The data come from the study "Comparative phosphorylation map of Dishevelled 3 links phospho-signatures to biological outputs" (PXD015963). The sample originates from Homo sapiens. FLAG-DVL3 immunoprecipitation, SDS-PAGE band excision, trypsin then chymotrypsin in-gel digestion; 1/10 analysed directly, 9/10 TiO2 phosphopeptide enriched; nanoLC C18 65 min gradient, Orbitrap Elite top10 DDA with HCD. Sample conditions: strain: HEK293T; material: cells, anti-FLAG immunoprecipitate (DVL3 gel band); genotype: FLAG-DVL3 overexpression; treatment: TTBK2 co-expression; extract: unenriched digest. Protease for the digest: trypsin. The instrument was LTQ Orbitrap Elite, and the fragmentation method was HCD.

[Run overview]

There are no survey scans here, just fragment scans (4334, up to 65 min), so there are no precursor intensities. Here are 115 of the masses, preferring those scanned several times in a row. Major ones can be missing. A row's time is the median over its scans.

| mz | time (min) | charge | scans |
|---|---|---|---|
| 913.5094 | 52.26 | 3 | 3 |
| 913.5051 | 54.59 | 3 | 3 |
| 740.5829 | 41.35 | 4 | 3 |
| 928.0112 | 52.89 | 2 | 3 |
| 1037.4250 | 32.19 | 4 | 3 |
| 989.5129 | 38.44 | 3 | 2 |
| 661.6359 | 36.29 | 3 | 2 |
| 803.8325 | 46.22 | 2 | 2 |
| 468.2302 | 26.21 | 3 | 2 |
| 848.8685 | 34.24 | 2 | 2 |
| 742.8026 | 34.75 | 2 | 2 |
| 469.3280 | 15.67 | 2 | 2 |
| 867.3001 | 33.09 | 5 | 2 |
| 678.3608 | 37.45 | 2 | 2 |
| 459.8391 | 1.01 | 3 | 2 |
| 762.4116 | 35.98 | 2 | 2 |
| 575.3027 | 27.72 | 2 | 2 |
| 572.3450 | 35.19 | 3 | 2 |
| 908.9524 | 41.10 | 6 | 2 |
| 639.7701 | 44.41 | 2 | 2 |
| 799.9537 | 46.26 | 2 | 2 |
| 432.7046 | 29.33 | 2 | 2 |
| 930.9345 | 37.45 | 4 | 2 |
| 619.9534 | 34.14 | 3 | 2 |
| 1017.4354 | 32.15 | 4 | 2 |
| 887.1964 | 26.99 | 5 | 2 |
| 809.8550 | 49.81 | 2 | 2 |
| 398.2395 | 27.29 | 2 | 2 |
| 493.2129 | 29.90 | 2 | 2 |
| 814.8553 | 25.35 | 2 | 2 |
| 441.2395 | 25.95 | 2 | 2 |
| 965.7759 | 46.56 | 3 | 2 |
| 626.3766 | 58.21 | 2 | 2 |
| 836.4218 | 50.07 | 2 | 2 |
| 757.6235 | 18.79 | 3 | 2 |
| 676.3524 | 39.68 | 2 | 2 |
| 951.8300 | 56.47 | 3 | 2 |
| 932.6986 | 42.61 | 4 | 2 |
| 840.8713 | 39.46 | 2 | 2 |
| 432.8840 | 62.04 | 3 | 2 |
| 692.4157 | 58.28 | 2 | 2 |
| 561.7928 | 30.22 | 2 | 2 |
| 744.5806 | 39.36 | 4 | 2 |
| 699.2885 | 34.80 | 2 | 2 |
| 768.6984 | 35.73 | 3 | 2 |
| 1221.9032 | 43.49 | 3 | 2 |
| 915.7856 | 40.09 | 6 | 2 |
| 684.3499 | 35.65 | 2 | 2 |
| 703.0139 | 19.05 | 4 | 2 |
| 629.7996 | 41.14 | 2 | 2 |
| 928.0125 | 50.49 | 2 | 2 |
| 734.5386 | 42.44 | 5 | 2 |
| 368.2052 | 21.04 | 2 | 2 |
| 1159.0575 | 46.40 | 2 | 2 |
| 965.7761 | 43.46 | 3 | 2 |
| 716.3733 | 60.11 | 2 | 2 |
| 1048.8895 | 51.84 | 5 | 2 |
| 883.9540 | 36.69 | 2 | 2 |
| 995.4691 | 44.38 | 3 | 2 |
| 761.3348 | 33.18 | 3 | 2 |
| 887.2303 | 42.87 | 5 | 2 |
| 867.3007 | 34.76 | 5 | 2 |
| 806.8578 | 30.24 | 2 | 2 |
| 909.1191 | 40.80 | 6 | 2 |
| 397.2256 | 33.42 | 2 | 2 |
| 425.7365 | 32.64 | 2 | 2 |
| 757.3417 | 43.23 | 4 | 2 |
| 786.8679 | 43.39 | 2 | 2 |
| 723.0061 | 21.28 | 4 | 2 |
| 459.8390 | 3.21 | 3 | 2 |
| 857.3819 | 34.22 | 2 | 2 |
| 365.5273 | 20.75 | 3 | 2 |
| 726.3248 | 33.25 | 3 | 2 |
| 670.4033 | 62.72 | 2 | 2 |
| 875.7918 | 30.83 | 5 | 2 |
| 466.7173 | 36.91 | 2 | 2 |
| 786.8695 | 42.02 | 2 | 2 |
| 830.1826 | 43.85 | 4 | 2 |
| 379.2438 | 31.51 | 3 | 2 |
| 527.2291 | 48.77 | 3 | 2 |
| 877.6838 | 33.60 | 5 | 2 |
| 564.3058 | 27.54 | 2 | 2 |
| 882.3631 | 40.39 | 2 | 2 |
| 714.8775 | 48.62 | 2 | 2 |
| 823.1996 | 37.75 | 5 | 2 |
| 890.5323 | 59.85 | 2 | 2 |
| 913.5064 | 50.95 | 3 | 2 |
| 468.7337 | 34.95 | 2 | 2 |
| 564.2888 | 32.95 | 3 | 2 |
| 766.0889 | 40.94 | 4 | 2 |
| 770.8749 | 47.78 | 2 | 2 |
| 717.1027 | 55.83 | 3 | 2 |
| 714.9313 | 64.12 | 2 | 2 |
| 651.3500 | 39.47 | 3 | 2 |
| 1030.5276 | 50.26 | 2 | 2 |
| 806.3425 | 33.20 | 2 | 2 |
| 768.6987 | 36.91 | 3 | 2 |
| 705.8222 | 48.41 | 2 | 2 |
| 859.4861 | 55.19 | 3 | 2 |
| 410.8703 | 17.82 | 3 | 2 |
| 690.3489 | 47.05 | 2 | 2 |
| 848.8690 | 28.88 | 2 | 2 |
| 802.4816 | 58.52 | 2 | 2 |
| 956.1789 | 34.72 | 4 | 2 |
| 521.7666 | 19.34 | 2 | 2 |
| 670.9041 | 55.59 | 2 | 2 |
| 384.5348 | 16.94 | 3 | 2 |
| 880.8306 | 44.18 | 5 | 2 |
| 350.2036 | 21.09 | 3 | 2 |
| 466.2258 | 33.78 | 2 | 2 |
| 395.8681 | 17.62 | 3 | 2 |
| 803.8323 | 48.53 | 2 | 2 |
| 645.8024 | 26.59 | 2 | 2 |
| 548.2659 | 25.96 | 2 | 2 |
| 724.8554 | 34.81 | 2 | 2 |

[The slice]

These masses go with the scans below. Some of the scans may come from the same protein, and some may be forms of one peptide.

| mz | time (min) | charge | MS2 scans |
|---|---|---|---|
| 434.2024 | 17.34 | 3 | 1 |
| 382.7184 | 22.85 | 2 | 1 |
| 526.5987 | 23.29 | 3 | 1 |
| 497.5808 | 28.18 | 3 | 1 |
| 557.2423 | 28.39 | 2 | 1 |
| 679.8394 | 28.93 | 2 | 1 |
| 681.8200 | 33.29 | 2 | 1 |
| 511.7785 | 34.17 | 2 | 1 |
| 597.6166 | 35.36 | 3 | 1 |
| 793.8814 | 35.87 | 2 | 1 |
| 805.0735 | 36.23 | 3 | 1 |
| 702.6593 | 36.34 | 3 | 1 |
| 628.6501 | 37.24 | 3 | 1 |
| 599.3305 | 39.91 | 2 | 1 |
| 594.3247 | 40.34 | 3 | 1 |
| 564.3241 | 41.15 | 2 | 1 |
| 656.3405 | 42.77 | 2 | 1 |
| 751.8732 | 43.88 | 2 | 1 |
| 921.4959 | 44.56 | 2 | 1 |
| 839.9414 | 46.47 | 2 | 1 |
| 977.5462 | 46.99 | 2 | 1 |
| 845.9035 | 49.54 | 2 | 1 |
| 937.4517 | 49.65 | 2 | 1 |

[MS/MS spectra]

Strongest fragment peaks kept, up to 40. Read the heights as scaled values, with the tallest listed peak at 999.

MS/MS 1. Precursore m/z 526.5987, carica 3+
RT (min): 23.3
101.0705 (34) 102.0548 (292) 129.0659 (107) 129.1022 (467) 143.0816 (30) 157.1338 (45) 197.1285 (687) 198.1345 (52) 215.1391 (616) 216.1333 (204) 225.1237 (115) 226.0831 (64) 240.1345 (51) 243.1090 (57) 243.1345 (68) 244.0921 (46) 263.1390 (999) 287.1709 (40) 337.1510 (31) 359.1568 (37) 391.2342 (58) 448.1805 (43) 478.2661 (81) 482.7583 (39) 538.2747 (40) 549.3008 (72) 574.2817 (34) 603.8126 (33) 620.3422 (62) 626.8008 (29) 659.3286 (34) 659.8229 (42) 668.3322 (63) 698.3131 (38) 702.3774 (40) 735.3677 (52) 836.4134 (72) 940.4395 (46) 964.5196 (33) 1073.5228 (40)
Peak assignments: 263.1390 -> y2 +PF, 391.2342 -> y3 +K, 478.2661 -> y4 +S, 549.3008 -> y5 +A, 620.3422 -> y6 +A, 735.3677 -> y7 +D, 836.4134 -> y8 +T, 964.5196 -> y9 +K, 482.7583 -> y9++, 603.8126 -> y11++ +NQ, 668.3322 -> y12++ +E, 243.1345 -> b2 +EI, 538.2747 -> y10-NH3++, 659.3286 -> y12-H2O++, 659.8229 -> y12-NH3++, 225.1237 -> b2-H2O, 940.4395 -> b8-H2O, 102.0548 -> a1, 215.1391 -> a2, 143.0816 -> int. AA, 216.1333 -> int. SK, 226.0831 -> int. EN-H2O, 243.1090 -> int. NQ, 244.0921 -> int. EN, 287.1709 -> int. ASK, 359.1568 -> int. TDAA, 101.0705 -> imm(Q)
Call: EIENQKTDAASKPF
Assignment confidence: 0.99

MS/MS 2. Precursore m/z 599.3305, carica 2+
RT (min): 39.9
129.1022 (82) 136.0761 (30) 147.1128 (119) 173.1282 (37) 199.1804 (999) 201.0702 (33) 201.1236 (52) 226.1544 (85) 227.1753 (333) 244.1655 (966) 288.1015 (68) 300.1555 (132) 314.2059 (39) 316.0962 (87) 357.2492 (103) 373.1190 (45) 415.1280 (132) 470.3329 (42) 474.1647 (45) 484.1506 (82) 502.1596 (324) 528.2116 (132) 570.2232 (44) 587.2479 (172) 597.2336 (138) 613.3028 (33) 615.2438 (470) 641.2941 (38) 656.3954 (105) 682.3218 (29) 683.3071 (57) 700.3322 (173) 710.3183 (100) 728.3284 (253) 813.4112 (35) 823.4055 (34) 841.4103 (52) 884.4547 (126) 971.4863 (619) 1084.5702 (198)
Peak assignments: 147.1128 -> y1 +K, 244.1655 -> y2 +P, 357.2492 -> y3 +I, 470.3329 -> y4 +L, 656.3954 -> y6 +GE, 884.4547 -> y7 +C[+125.0477], 971.4863 -> y8 +S, 1084.5702 -> y9 +L, 227.1753 -> b2 +IL, 314.2059 -> b3 +S, 728.3284 -> b6 +C[+125.0477]GE, 841.4103 -> b7 +L, 129.1022 -> y1-H2O, 226.1544 -> y2-H2O, 710.3183 -> b6-H2O, 823.4055 -> b7-H2O, 199.1804 -> a2, 700.3322 -> a6, 173.1282 -> int. LS-CO, 201.1236 -> int. LS, 288.1015 -> int. SC[+125.0477]-CO, 300.1555 -> int. GEL, 316.0962 -> int. SC[+125.0477], 373.1190 -> int. SC[+125.0477]G, 415.1280 -> int. C[+125.0477]GE, 502.1596 -> int. SC[+125.0477]GE, 528.2116 -> int. C[+125.0477]GEL
Call: ILSC[+125.0477]GELIPK
Assignment confidence: 0.90

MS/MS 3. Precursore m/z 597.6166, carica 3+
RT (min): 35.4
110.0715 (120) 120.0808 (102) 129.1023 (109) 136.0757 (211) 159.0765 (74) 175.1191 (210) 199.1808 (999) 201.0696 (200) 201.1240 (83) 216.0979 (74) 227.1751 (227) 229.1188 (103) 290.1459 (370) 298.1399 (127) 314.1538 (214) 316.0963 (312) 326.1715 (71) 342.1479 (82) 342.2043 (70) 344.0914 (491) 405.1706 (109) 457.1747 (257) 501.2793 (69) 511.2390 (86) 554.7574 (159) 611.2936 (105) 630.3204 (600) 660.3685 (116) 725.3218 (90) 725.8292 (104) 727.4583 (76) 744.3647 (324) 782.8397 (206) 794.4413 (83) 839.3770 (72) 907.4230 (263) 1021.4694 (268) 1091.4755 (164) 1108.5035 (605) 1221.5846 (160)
Peak assignments: 175.1191 -> y1 +R, 290.1459 -> y2 +D, 405.1706 -> y3 +D, 630.3204 -> y5 +PK, 744.3647 -> y6 +N, 907.4230 -> y7 +Y, 1021.4694 -> y8 +N, 511.2390 -> y8++, 1108.5035 -> y9 +S, 554.7574 -> y9++, 1221.5846 -> y10 +L, 611.2936 -> y10++, 725.3218 -> y11++ +C[+125.0477], 782.8397 -> y12++ +D, 839.3770 -> y13++ +L, 227.1751 -> b2 +IL, 342.2043 -> b3 +D, 1091.4755 -> y9-NH3, 199.1808 -> a2, 201.1240 -> int. LS, 229.1188 -> int. LD, 314.1538 -> int. C[+125.0477]L-CO, 316.0963 -> int. DC[+125.0477]-CO, 342.1479 -> int. C[+125.0477]L, 344.0914 -> int. DC[+125.0477], 457.1747 -> int. LDC[+125.0477], 136.0757 -> imm(Y), 725.8292 -> y11++ iso1
Call: ILDC[+125.0477]LSNYNPKDDR
Assignment confidence: 0.90

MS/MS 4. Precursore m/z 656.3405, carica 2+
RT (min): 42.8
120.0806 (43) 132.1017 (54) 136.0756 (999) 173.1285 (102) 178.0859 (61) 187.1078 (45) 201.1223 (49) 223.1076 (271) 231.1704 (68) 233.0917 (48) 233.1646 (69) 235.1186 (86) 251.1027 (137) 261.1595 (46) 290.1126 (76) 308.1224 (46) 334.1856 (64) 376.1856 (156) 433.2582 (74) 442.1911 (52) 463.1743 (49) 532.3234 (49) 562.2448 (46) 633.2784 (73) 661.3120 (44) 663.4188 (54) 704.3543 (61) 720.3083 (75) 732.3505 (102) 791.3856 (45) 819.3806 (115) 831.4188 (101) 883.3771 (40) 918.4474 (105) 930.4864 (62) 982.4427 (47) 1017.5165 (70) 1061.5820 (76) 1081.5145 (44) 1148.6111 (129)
Peak assignments: 132.1017 -> y1 +L, 231.1704 -> y2 +V, 663.4188 -> y6, 1061.5820 -> y9 +GLC[+125.0477], 1148.6111 -> y10 +S, 251.1027 -> b2 +YS, 308.1224 -> b3 +G, 883.3771 -> b7, 442.1911 -> b7++, 982.4427 -> b8 +V, 1081.5145 -> b9 +V, 233.0917 -> b2-H2O, 290.1126 -> b3-H2O, 223.1076 -> a2, 235.1186 -> int. PH, 334.1856 -> int. PHV, 433.2582 -> int. PHVV, 463.1743 -> int. C[+125.0477]PH, 532.3234 -> int. PHVVV, 562.2448 -> int. C[+125.0477]PHV, 136.0756 -> imm(Y)
Call: YSGLC[+125.0477]PHVVVL
Assignment confidence: 0.90

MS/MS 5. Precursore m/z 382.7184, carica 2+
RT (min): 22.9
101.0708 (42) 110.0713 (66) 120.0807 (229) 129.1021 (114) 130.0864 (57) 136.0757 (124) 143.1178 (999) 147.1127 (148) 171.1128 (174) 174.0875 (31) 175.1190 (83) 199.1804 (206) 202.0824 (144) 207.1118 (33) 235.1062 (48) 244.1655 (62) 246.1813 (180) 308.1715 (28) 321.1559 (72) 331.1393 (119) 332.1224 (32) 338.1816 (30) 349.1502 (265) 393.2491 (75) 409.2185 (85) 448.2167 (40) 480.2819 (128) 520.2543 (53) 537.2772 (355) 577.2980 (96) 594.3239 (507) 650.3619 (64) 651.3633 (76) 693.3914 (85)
Peak assignments: 147.1127 -> y1 +K, 246.1813 -> y2 +V, 393.2491 -> y3 +F, 480.2819 -> y4 +S, 594.3239 -> y5 +N, 693.3914 -> y6 +V, 171.1128 -> b2 +AV, 129.1021 -> y1-H2O, 130.0864 -> y1-NH3, 577.2980 -> y5-NH3, 143.1178 -> a2, 174.0875 -> int. NS-CO, 202.0824 -> int. NS, 207.1118 -> int. SF-CO, 235.1062 -> int. SF, 331.1393 -> int. NSF-H2O, 349.1502 -> int. NSF, 448.2167 -> int. VNSF, 120.0807 -> imm(F)
Call: AVNSFVK
Assignment confidence: 0.99

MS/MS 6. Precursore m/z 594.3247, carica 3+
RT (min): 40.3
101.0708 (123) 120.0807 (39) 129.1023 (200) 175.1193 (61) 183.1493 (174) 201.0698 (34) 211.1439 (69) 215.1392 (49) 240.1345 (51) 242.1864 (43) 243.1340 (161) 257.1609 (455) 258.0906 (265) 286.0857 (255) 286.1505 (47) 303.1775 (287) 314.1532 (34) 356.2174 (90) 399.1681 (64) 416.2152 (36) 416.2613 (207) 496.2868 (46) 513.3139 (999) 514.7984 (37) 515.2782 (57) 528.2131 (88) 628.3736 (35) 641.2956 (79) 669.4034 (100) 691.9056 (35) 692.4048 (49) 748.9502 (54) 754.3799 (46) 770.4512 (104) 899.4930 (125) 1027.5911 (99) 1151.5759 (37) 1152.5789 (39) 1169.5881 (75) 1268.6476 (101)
Peak assignments: 175.1193 -> y1 +R, 303.1775 -> y3 +AG, 416.2613 -> y4 +I, 513.3139 -> y5 +P, 257.1609 -> y5++, 669.4034 -> y7 +GV, 770.4512 -> y8 +T, 899.4930 -> y9 +E, 1027.5911 -> y10 +K, 691.9056 -> y13++ +ELI, 286.0857 -> b2 +GC[+125.0477], 399.1681 -> b3 +L, 528.2131 -> b4 +E, 641.2956 -> b5 +L, 754.3799 -> b6 +I, 1169.5881 -> b10, 1268.6476 -> b11 +V, 286.1505 -> y3-NH3, 496.2868 -> y5-NH3, 1151.5759 -> b10-H2O, 258.0906 -> a2, 183.1493 -> int. PI-CO, 211.1439 -> int. PI, 215.1392 -> int. LE-CO, 242.1864 -> int. IK, 243.1340 -> int. LE, 356.2174 -> int. LEL, 416.2152 -> int. KETG, 692.4048 -> y13++ iso1, 1152.5789 -> b10-H2O iso1
Call: GC[+125.0477]LELIKETGVPIAGR
Assignment confidence: 0.90

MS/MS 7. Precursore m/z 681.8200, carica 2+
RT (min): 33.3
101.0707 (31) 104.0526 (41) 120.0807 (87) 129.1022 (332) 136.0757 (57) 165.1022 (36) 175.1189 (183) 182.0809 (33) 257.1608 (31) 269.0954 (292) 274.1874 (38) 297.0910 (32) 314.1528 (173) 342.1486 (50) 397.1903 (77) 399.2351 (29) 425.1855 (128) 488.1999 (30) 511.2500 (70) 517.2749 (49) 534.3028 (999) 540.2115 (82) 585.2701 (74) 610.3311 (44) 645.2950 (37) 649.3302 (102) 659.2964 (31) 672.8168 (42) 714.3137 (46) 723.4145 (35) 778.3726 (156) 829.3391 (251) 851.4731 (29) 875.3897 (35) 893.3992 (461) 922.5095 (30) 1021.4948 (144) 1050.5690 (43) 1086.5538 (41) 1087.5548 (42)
Peak assignments: 175.1189 -> y1 +R, 274.1874 -> y2 +V, 534.3028 -> y4 +PY, 649.3302 -> y5 +D, 778.3726 -> y6 +E, 893.3992 -> y7 +D, 1021.4948 -> y8 +K, 511.2500 -> y8++, 342.1486 -> b2 +C[+125.0477]L, 585.2701 -> b4 +KD, 714.3137 -> b5 +E, 829.3391 -> b6 +D, 257.1608 -> y2-NH3, 517.2749 -> y4-NH3, 875.3897 -> y7-H2O, 314.1528 -> a2, 672.8168 -> precursor-H2O++, 488.1999 -> int. KDED, 136.0757 -> imm(Y)
Call: C[+125.0477]LKDEDPYVR
Assignment confidence: 0.90

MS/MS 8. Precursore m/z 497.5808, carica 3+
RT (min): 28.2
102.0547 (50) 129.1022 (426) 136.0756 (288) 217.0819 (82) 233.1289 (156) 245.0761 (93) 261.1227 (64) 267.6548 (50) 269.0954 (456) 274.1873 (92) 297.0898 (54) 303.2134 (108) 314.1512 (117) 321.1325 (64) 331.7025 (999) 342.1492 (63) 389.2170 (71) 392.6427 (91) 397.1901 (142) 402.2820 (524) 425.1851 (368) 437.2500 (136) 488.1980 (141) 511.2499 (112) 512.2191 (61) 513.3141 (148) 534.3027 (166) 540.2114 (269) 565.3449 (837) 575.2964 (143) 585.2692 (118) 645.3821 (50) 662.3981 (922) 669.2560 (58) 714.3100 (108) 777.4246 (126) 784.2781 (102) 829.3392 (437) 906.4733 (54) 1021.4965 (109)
Against scan 7, the neutral mass is about 128.10 Da heavier. The peaks in common include scan 7's b2, b4, b5 and b6. Shifted by that mass: that scan's y1 to 303.2134 (y2 here), y2 to 402.2820 (y3 here), y4 to 662.3981 (y5 here), y5 to 777.4246 (y6 here), y6 to 906.4733 (y7 here).
Peak assignments: 303.2134 -> y2 +RK, 402.2820 -> y3 +V, 565.3449 -> y4 +Y, 662.3981 -> y5 +P, 331.7025 -> y5++, 777.4246 -> y6 +D, 389.2170 -> y6++, 906.4733 -> y7 +E, 1021.4965 -> y8 +D, 511.2499 -> y8++, 575.2964 -> y9++ +K, 342.1492 -> b2 +C[+125.0477]L, 585.2692 -> b4 +KD, 714.3100 -> b5 +E, 829.3392 -> b6 +D, 129.1022 -> y1-H2O, 314.1512 -> a2, 217.0819 -> int. DE-CO, 233.1289 -> int. PY-CO, 245.0761 -> int. DE, 261.1227 -> int. PY, 488.1980 -> int. KDED, 102.0547 -> imm(E), 136.0756 -> imm(Y)
Call: C[+125.0477]LKDEDPYVRK
Assignment confidence: 0.90

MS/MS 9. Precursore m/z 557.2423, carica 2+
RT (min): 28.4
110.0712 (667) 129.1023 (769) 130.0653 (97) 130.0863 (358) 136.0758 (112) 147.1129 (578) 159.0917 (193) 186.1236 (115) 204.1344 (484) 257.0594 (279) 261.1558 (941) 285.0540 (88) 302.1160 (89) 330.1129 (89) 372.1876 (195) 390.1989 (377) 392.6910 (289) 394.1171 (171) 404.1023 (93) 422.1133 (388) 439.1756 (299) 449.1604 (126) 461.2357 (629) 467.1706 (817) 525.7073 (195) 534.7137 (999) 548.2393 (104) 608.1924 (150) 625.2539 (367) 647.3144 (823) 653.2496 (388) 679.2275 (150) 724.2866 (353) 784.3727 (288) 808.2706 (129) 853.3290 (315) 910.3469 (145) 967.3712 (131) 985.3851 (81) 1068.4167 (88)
Peak assignments: 147.1129 -> y1 +K, 204.1344 -> y2 +G, 261.1558 -> y3 +G, 390.1989 -> y4 +E, 461.2357 -> y5 +A, 647.3144 -> y6 +W, 784.3727 -> y7 +H, 392.6910 -> y7++, 330.1129 -> b2 +C[+125.0477]T, 467.1706 -> b3 +H, 653.2496 -> b4 +W, 724.2866 -> b5 +A, 853.3290 -> b6 +E, 910.3469 -> b7 +G, 967.3712 -> b8 +G, 129.1023 -> y1-H2O, 130.0863 -> y1-NH3, 186.1236 -> y2-H2O, 372.1876 -> y4-H2O, 449.1604 -> b3-H2O, 302.1160 -> a2, 439.1756 -> a3, 625.2539 -> a4, 548.2393 -> precursor-H2O++, 110.0712 -> imm(H), 159.0917 -> imm(W)
Call: C[+125.0477]THWAEGGK
Assignment confidence: 0.90

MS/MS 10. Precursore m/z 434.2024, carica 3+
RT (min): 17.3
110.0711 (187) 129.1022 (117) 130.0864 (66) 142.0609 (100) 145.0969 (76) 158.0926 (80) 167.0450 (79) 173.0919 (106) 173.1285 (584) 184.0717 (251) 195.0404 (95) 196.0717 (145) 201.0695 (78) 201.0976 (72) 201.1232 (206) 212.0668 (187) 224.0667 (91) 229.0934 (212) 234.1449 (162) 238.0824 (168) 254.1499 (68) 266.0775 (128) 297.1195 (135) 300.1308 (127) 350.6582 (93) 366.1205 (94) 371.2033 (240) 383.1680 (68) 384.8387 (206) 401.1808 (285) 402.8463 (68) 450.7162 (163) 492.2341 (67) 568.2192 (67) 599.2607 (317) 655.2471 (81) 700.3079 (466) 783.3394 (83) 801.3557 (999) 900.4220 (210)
Peak assignments: 234.1449 -> y2 +SK, 371.2033 -> y3 +H, 599.2607 -> y4 +C[+125.0477], 700.3079 -> y5 +T, 350.6582 -> y5++, 801.3557 -> y6 +T, 900.4220 -> y7 +V, 450.7162 -> y7++, 229.0934 -> b2 +NN, 300.1308 -> b3 +A, 401.1808 -> b4 +T, 129.1022 -> y1-H2O, 130.0864 -> y1-NH3, 783.3394 -> y6-H2O, 492.2341 -> y8-H2O++, 212.0668 -> b2-NH3, 383.1680 -> b4-H2O, 201.0976 -> a2, 145.0969 -> int. AT-CO, 173.0919 -> int. AT, 173.1285 -> int. TV-CO, 201.1232 -> int. TV, 366.1205 -> int. C[+125.0477]H, 568.2192 -> int. TTC[+125.0477]H, 110.0711 -> imm(H)
Call: NNATVTTC[+125.0477]HSK
Assignment confidence: 0.90

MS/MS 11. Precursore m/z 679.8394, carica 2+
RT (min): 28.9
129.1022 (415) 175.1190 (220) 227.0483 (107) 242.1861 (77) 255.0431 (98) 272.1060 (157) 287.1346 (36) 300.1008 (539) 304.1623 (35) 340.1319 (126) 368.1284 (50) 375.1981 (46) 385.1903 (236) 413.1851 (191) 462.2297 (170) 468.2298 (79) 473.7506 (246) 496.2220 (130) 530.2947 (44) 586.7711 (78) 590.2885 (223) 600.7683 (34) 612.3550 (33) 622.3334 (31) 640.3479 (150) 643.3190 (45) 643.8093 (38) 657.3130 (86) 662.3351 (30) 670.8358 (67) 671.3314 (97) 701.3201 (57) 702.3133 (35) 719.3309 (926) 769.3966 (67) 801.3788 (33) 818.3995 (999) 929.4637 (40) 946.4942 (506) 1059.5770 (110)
Peak assignments: 175.1190 -> y1 +R, 304.1623 -> y2 +E, 375.1981 -> y3 +A, 462.2297 -> y4 +S, 590.2885 -> y5 +Q, 719.3309 -> y6 +E, 818.3995 -> y7 +V, 946.4942 -> y8 +K, 473.7506 -> y8++, 1059.5770 -> y9 +I, 530.2947 -> y9++, 300.1008 -> b2 +C[+125.0477]A, 413.1851 -> b3 +I, 640.3479 -> b5 +KV, 769.3966 -> b6 +E, 287.1346 -> y2-NH3, 701.3201 -> y6-H2O, 801.3788 -> y7-NH3, 929.4637 -> y8-NH3, 622.3334 -> b5-H2O, 272.1060 -> a2, 385.1903 -> a3, 612.3550 -> a5, 670.8358 -> precursor-H2O++, 671.3314 -> precursor-NH3++, 242.1861 -> int. IK
Call: C[+125.0477]AIKVEQSAER
Assignment confidence: 0.90

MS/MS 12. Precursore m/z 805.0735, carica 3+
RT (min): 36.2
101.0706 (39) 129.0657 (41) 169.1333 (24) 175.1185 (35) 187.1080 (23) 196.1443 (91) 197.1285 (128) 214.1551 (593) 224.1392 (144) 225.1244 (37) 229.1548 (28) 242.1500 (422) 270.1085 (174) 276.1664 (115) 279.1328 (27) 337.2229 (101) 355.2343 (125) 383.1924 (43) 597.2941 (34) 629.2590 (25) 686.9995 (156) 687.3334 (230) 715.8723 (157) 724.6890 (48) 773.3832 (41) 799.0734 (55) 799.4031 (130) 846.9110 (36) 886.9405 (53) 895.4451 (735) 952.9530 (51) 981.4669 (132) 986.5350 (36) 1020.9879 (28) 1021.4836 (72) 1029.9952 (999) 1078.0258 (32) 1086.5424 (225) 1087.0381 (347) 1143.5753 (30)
Peak assignments: 175.1185 -> y1 +R, 276.1664 -> y2 +T, 986.5350 -> y9, 715.8723 -> y13++, 773.3832 -> y14++ +D, 846.9110 -> y15++ +F, 895.4451 -> y16++ +P, 952.9530 -> y17++ +D, 981.4669 -> y18++ +G, 1029.9952 -> y19++ +P, 686.9995 -> y19+++, 1086.5424 -> y20++ +L, 724.6890 -> y20+++, 242.1500 -> b2 +QI, 355.2343 -> b3 +L, 886.9405 -> y16-NH3++, 1020.9879 -> y19-H2O++, 1021.4836 -> y19-NH3++, 1078.0258 -> y20-NH3++, 224.1392 -> b2-H2O, 225.1244 -> b2-NH3, 337.2229 -> b3-H2O, 101.0706 -> a1, 214.1551 -> a2, 799.0734 -> precursor-H2O+++, 799.4031 -> precursor-NH3+++, 270.1085 -> int. PGD, 383.1924 -> int. LPGD, 629.2590 -> int. PGDPFD, 687.3334 -> y19+++ iso1, 1087.0381 -> y20++ iso1
Call: QILPGDPFDNSSRPSQVVAETR
Assignment confidence: 0.99

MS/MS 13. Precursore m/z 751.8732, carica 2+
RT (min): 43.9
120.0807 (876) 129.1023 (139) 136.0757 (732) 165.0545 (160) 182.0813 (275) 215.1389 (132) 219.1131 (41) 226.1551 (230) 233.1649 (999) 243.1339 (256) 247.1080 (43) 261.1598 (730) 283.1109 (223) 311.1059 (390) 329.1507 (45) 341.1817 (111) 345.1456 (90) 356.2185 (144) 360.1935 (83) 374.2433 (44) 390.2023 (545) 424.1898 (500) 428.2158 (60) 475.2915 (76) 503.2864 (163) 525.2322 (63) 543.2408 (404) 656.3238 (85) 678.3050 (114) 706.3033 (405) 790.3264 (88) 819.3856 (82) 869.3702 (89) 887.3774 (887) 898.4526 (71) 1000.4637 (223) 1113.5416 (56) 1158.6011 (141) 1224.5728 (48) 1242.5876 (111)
Peak assignments: 182.0813 -> y1 +Y, 345.1456 -> y2 +Y, 790.3264 -> y6, 887.3774 -> y7 +P, 1000.4637 -> y8 +L, 1113.5416 -> y9 +L, 1242.5876 -> y10 +E, 261.1598 -> b2 +FL, 390.2023 -> b3 +E, 503.2864 -> b4 +L, 1158.6011 -> b10, 869.3702 -> y7-H2O, 1224.5728 -> y10-H2O, 233.1649 -> a2, 475.2915 -> a4, 215.1389 -> int. LE-CO, 226.1551 -> int. PK, 243.1339 -> int. LE, 341.1817 -> int. PKD, 356.2185 -> int. LEL, 428.2158 -> int. PKDS, 543.2408 -> int. PKDSD, 706.3033 -> int. PKDSDY, 120.0807 -> imm(F), 136.0757 -> imm(Y)
Call: FLELLPKDSDYY
Assignment confidence: 0.99

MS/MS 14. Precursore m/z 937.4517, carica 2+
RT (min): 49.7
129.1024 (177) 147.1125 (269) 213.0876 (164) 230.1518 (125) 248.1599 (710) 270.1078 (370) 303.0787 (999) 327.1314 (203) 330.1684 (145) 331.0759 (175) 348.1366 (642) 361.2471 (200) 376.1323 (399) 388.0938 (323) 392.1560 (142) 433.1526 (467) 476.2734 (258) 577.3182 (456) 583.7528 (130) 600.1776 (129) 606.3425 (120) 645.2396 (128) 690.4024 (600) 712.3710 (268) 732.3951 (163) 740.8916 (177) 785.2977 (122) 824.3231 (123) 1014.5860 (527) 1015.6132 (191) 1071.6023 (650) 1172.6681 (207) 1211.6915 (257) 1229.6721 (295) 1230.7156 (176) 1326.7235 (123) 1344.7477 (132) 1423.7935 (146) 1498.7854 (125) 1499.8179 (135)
Peak assignments: 147.1125 -> y1 +K, 248.1599 -> y2 +T, 361.2471 -> y3 +I, 476.2734 -> y4 +D, 577.3182 -> y5 +T, 690.4024 -> y6 +L, 1014.5860 -> y9 +PNI, 1071.6023 -> y10 +G, 1229.6721 -> y12 +GT, 1498.7854 -> y15 +GPD, 376.1323 -> b2 +C[+125.0477]F, 433.1526 -> b3 +G, 645.2396 -> b5 +PD, 129.1024 -> y1-H2O, 230.1518 -> y2-H2O, 606.3425 -> y12-H2O++, 712.3710 -> y14-H2O++, 740.8916 -> y15-H2O++, 785.2977 -> b7-H2O, 348.1366 -> a2, 213.0876 -> int. PD, 270.1078 -> int. GPD, 327.1314 -> int. GPDG, 330.1684 -> int. LTD
Call: C[+125.0477]FGPDGTGPNILTDITK
Assignment confidence: 0.90

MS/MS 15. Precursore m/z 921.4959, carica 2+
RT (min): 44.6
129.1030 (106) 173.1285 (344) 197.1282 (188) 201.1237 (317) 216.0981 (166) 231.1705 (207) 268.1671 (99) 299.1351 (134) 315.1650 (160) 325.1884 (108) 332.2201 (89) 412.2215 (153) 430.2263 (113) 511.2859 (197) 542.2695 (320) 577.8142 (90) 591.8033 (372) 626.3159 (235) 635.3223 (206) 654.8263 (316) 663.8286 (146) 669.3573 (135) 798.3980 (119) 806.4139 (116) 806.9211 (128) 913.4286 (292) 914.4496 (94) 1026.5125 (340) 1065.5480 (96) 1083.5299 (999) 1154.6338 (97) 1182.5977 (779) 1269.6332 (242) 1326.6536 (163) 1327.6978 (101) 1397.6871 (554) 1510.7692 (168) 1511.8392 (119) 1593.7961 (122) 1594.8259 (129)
Peak assignments: 231.1705 -> y2 +VL, 332.2201 -> y3 +T, 315.1650 -> b3 +KGE, 412.2215 -> b4 +P, 511.2859 -> b5 +V, 669.3573 -> b7 +SA, 798.3980 -> b8 +E, 913.4286 -> b9 +D, 1026.5125 -> b10 +L, 1083.5299 -> b11 +G, 542.2695 -> b11++, 1182.5977 -> b12 +V, 591.8033 -> b12++, 1269.6332 -> b13 +S, 635.3223 -> b13++, 1326.6536 -> b14 +G, 663.8286 -> b14++, 1397.6871 -> b15 +A, 1510.7692 -> b16 +L, 806.4139 -> b17++ +T, 626.3159 -> b13-H2O++, 654.8263 -> b14-H2O++, 1593.7961 -> b17-H2O, 173.1285 -> int. TV-CO, 197.1282 -> int. PV, 201.1237 -> int. TV, 216.0981 -> int. SGA, 806.9211 -> b17++ iso1
Call: KGEPVSAEDLGVSGALTVL
Assignment confidence: 0.99

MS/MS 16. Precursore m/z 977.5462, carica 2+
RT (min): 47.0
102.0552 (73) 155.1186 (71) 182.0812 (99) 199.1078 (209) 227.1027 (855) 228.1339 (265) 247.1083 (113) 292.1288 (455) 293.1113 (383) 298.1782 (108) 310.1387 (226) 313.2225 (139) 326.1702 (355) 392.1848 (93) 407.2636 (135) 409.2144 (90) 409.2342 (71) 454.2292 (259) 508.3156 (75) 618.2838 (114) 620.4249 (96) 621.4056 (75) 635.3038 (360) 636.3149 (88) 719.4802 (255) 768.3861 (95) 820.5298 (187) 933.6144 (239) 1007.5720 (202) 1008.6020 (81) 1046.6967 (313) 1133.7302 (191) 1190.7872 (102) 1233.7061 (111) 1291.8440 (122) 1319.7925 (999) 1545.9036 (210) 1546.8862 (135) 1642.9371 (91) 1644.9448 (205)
Peak assignments: 182.0812 -> y1 +Y, 310.1387 -> y2 +Q, 635.3038 -> y5 +PEV, 313.2225 -> b3 +KLA, 719.4802 -> b7, 820.5298 -> b8 +T, 933.6144 -> b9 +L, 1046.6967 -> b10 +L, 1133.7302 -> b11 +S, 1319.7925 -> b13 +GE, 1545.9036 -> b15 +PE, 1644.9448 -> b16 +V, 292.1288 -> y2-H2O, 293.1113 -> y2-NH3, 392.1848 -> y3-NH3, 618.2838 -> y5-NH3, 199.1078 -> int. EP-CO, 227.1027 -> int. EP, 228.1339 -> int. VQ, 326.1702 -> int. PEV, 407.2636 -> int. PPLV, 454.2292 -> int. PEVQ, 508.3156 -> int. PPLVT, 102.0552 -> imm(E)
Call: KLAPPLVTLLSGEPEVQY
Assignment confidence: 0.99

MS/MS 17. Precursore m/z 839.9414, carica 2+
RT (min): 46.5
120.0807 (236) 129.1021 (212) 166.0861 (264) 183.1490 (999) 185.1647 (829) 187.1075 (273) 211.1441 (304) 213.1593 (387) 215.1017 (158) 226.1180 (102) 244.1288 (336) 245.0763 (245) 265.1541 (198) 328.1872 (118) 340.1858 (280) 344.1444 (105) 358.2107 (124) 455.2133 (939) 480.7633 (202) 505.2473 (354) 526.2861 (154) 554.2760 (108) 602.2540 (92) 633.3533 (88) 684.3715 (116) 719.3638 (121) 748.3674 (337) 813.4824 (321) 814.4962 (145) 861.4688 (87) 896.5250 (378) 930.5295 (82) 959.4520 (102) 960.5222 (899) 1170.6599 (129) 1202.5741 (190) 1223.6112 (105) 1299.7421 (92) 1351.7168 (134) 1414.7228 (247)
Peak assignments: 719.3638 -> b6, 960.5222 -> b9 +GAL, 480.7633 -> b9++, 358.2107 -> y3-NH3
Call: DQLKAYGALTENVTR
Assignment confidence: 0.60

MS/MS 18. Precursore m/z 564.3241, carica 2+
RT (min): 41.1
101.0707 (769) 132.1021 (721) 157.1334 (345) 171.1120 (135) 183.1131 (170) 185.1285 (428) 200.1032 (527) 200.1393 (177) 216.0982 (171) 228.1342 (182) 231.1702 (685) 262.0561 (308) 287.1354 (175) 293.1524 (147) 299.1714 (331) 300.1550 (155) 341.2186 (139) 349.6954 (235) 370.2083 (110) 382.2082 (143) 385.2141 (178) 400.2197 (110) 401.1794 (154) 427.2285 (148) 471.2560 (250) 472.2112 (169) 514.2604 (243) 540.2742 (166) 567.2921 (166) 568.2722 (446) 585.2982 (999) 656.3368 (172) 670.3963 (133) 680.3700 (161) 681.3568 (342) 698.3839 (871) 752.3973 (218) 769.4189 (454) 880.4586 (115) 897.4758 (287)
Peak assignments: 132.1021 -> y1 +L, 231.1702 -> y2 +V, 185.1285 -> b2 +LA, 400.2197 -> b4 +SQ, 471.2560 -> b5 +A, 585.2982 -> b6 +N, 698.3839 -> b7 +I, 769.4189 -> b8 +A, 897.4758 -> b9 +Q, 341.2186 -> y3-H2O, 382.2082 -> b4-H2O, 567.2921 -> b6-H2O, 568.2722 -> b6-NH3, 680.3700 -> b7-H2O, 681.3568 -> b7-NH3, 752.3973 -> b8-NH3, 880.4586 -> b9-NH3, 157.1334 -> a2, 200.1032 -> int. QA, 200.1393 -> int. NI-CO, 216.0982 -> int. SQ, 228.1342 -> int. NI, 287.1354 -> int. ASQ, 299.1714 -> int. ANI, 370.2083 -> int. ANIA, 401.1794 -> int. SQAN, 427.2285 -> int. QANI, 101.0707 -> imm(Q)
Call: LASQANIAQVL
Assignment confidence: 0.99

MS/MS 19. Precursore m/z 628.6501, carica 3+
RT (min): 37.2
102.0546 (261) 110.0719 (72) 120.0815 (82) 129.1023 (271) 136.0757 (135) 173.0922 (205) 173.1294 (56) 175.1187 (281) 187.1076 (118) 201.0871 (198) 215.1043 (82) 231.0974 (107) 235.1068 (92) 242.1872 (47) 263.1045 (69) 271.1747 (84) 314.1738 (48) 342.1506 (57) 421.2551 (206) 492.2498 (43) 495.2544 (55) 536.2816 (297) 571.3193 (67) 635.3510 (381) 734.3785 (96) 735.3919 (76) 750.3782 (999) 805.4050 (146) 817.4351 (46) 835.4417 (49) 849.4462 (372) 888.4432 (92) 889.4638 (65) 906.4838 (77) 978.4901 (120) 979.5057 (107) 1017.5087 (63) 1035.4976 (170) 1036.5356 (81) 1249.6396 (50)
Peak assignments: 175.1187 -> y1 +R, 421.2551 -> y3 +FV, 536.2816 -> y4 +D, 635.3510 -> y5 +V, 750.3782 -> y6 +D, 849.4462 -> y7 +V, 978.4901 -> y8 +E, 201.0871 -> b2 +AE, 314.1738 -> b3 +L, 734.3785 -> b6 +KEY, 805.4050 -> b7 +A, 1035.4976 -> b9 +TE, 888.4432 -> b8-H2O, 173.0922 -> a2, 187.1076 -> int. VD-CO, 215.1043 -> int. VD, 231.0974 -> int. TE, 235.1068 -> int. YA, 242.1872 -> int. LK, 263.1045 -> int. DF, 102.0546 -> imm(E), 120.0815 -> imm(F), 136.0757 -> imm(Y)
Call: AELKEYATEVDVDFVR
Assignment confidence: 0.99

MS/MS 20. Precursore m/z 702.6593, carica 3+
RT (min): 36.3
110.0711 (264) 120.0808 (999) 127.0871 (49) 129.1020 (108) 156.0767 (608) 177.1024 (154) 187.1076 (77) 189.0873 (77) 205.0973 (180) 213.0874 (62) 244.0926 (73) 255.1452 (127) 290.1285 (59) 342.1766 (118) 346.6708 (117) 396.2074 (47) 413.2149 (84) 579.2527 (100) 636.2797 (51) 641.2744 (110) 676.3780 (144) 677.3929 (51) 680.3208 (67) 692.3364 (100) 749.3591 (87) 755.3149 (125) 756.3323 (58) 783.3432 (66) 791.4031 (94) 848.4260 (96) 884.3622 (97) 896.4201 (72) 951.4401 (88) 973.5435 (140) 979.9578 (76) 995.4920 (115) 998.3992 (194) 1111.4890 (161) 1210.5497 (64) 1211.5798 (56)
Peak assignments: 156.0767 -> y1 +H, 255.1452 -> y2 +V, 342.1766 -> y3 +S, 413.2149 -> y4 +A, 641.2744 -> y5 +C[+125.0477], 755.3149 -> y6 +N, 884.3622 -> y7 +E, 998.3992 -> y8 +N, 1111.4890 -> y9 +L, 1210.5497 -> y10 +V, 951.4401 -> y16++, 979.9578 -> y17++ +G, 205.0973 -> b2 +FG, 783.3432 -> b7, 896.4201 -> b8 +L, 995.4920 -> b9 +V, 177.1024 -> a2, 187.1076 -> int. SV, 213.0874 -> int. PD, 244.0926 -> int. NE, 579.2527 -> int. PDTQH, 692.3364 -> int. PDTQHL, 110.0711 -> imm(H), 120.0808 -> imm(F)
Call: FGPDTQHLVLNENC[+125.0477]ASVH
Assignment confidence: 0.90

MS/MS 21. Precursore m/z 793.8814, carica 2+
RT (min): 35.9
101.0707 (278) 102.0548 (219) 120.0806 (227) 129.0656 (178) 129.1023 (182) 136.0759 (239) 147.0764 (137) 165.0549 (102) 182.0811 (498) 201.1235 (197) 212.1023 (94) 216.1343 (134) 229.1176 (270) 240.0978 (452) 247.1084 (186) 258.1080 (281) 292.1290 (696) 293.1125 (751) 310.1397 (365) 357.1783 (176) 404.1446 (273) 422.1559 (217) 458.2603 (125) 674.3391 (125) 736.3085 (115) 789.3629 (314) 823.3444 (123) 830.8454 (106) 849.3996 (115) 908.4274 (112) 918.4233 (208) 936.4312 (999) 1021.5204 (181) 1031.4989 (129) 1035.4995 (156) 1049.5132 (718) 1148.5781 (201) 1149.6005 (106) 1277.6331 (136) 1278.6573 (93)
Peak assignments: 182.0811 -> y1 +Y, 310.1397 -> y2 +Q, 201.1235 -> b2 +IS, 458.2603 -> b4 +KE, 674.3391 -> b6 +SE, 789.3629 -> b7 +D, 936.4312 -> b8 +F, 1049.5132 -> b9 +I, 1148.5781 -> b10 +V, 1277.6331 -> b11 +E, 292.1290 -> y2-H2O, 293.1125 -> y2-NH3, 422.1559 -> y3-NH3, 918.4233 -> b8-H2O, 1031.4989 -> b9-H2O, 1021.5204 -> a9, 216.1343 -> int. SK, 229.1176 -> int. VE, 240.0978 -> int. EQ-H2O, 258.1080 -> int. EQ, 357.1783 -> int. VEQ, 101.0707 -> imm(Q), 102.0548 -> imm(E), 120.0806 -> imm(F), 136.0759 -> imm(Y)
Call: ISKESEDFIVEQY
Assignment confidence: 0.99

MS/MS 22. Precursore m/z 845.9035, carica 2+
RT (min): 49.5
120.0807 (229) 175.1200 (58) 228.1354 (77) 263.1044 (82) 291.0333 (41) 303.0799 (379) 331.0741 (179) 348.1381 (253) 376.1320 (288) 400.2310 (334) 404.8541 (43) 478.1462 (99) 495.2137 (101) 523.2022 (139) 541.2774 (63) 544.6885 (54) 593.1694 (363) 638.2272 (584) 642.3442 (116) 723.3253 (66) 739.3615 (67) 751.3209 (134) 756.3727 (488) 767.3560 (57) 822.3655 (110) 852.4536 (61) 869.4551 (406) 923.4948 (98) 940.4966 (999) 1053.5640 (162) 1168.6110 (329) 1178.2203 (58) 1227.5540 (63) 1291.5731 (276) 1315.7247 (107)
Peak assignments: 175.1200 -> y1 +R, 400.2310 -> y4 +PAG, 642.3442 -> y6 +NQ, 756.3727 -> y7 +N, 869.4551 -> y8 +I, 940.4966 -> y9 +A, 1053.5640 -> y10 +I, 1168.6110 -> y11 +D, 376.1320 -> b2 +C[+125.0477]F, 523.2022 -> b3 +F, 638.2272 -> b4 +D, 751.3209 -> b5 +I, 1291.5731 -> b10, 739.3615 -> y7-NH3, 348.1381 -> a2, 495.2137 -> a3, 228.1354 -> int. IN, 263.1044 -> int. FD, 120.0807 -> imm(F)
Call: C[+125.0477]FFDIAINNQPAGR
Assignment confidence: 0.90

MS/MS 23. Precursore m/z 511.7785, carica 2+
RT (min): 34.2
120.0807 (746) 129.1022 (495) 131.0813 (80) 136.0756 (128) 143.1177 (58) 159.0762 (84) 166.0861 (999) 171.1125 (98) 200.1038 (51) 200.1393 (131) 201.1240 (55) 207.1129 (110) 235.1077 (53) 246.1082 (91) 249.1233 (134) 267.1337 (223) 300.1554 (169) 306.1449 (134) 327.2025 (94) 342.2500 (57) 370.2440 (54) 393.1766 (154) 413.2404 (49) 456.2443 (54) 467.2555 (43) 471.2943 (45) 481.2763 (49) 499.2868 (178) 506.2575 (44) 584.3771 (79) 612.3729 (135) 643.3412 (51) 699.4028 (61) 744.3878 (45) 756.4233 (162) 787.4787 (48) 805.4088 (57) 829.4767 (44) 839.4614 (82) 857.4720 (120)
Peak assignments: 166.0861 -> y1 +F, 267.1337 -> y2 +T, 200.1393 -> b2 +AK, 370.2440 -> b4 +GL, 499.2868 -> b5 +E, 612.3729 -> b6 +I, 699.4028 -> b7 +S, 756.4233 -> b8 +G, 857.4720 -> b9 +T, 249.1233 -> y2-H2O, 306.1449 -> y3-H2O, 393.1766 -> y4-H2O, 506.2575 -> y5-H2O, 805.4088 -> y8-H2O, 467.2555 -> y9-H2O++, 481.2763 -> b5-H2O, 839.4614 -> b9-H2O, 342.2500 -> a4, 471.2943 -> a5, 584.3771 -> a6, 829.4767 -> a9, 131.0813 -> int. GT-CO, 143.1177 -> int. GL-CO, 159.0762 -> int. GT, 171.1125 -> int. GL, 201.1240 -> int. IS, 246.1082 -> int. SGT, 300.1554 -> int. GLE, 413.2404 -> int. GLEI, 120.0807 -> imm(F)
Call: AKGLEISGTF
Assignment confidence: 0.99

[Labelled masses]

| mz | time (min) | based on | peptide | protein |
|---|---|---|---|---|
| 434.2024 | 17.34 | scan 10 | NNATVTTC[+125.0477]HSK | MTHFD1 |
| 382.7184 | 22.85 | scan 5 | AVNSFVK | AP2B1 |
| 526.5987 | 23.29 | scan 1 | EIENQKTDAASKPF | PPIG |
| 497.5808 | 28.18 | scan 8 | C[+125.0477]LKDEDPYVRK | AP2B1 (or a close relative) |
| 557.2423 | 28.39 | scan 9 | C[+125.0477]THWAEGGK | MTHFD1 |
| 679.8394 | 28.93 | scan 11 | C[+125.0477]AIKVEQSAER | AP2B1 (or a close relative) |
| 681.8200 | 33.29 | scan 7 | C[+125.0477]LKDEDPYVR | AP2B1 (or a close relative) |
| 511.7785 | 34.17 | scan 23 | AKGLEISGTF | AP2B1 (or a close relative) |
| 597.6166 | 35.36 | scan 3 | ILDC[+125.0477]LSNYNPKDDR | AP2B1 |
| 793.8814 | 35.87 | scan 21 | ISKESEDFIVEQY | MCM6 |
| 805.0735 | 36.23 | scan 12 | QILPGDPFDNSSRPSQVVAETR | EEF2 |
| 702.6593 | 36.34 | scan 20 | FGPDTQHLVLNENC[+125.0477]ASVH | ELAC2 |
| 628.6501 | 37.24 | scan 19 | AELKEYATEVDVDFVR | AP2B1 (or a close relative) |
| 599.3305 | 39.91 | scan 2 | ILSC[+125.0477]GELIPK | PPIG |
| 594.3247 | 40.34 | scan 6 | GC[+125.0477]LELIKETGVPIAGR | MTHFD1 |
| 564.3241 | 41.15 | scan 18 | LASQANIAQVL | AP2B1 (or a close relative) |
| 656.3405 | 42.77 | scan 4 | YSGLC[+125.0477]PHVVVL | MTHFD1 |
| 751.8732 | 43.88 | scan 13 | FLELLPKDSDYY | AP2B1 |
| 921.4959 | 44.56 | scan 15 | KGEPVSAEDLGVSGALTVL | MTHFD1 |
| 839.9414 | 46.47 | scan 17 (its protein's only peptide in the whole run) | DQLKAYGALTENVTR (uncertain) | MAP3K2, if the peptide is right (rests on one peptide) |
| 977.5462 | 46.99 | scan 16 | KLAPPLVTLLSGEPEVQY | AP2B1 |
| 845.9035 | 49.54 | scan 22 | C[+125.0477]FFDIAINNQPAGR | PPIG |
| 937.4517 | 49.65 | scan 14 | C[+125.0477]FGPDGTGPNILTDITK | EEF2 |

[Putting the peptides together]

- Scans 1, 2 and 22: 3 peptides of Peptidyl-prolyl cis-trans isomerase G (PPIG, Q13427). These scans cover residues 10-23, 153-166 and 171-180 of its 754 residues.
- Scans 3, 5, 7, 8, 11, 13, 16, 18, 19 and 23: 10 peptides of AP-2 complex subunit beta (AP2B1, P63010). These scans cover residues 87-93, 129-139, 222-235, 266-277, 283-300, 345-371, 380-390 and 720-729 of its 937 residues. 6 of the peptides could also come from a close relative.
- Scans 4, 6, 9, 10 and 15: 5 peptides of C-1-tetrahydrofolate synthase, cytoplasmic (MTHFD1, P11586). These scans cover residues 151-166, 188-198, 596-614, 687-697 and 785-793 of its 935 residues.
- Scans 12 and 14: 2 peptides of Elongation factor 2 (EEF2, P13639). These scans cover residues 651-667 and 818-839 of its 858 residues.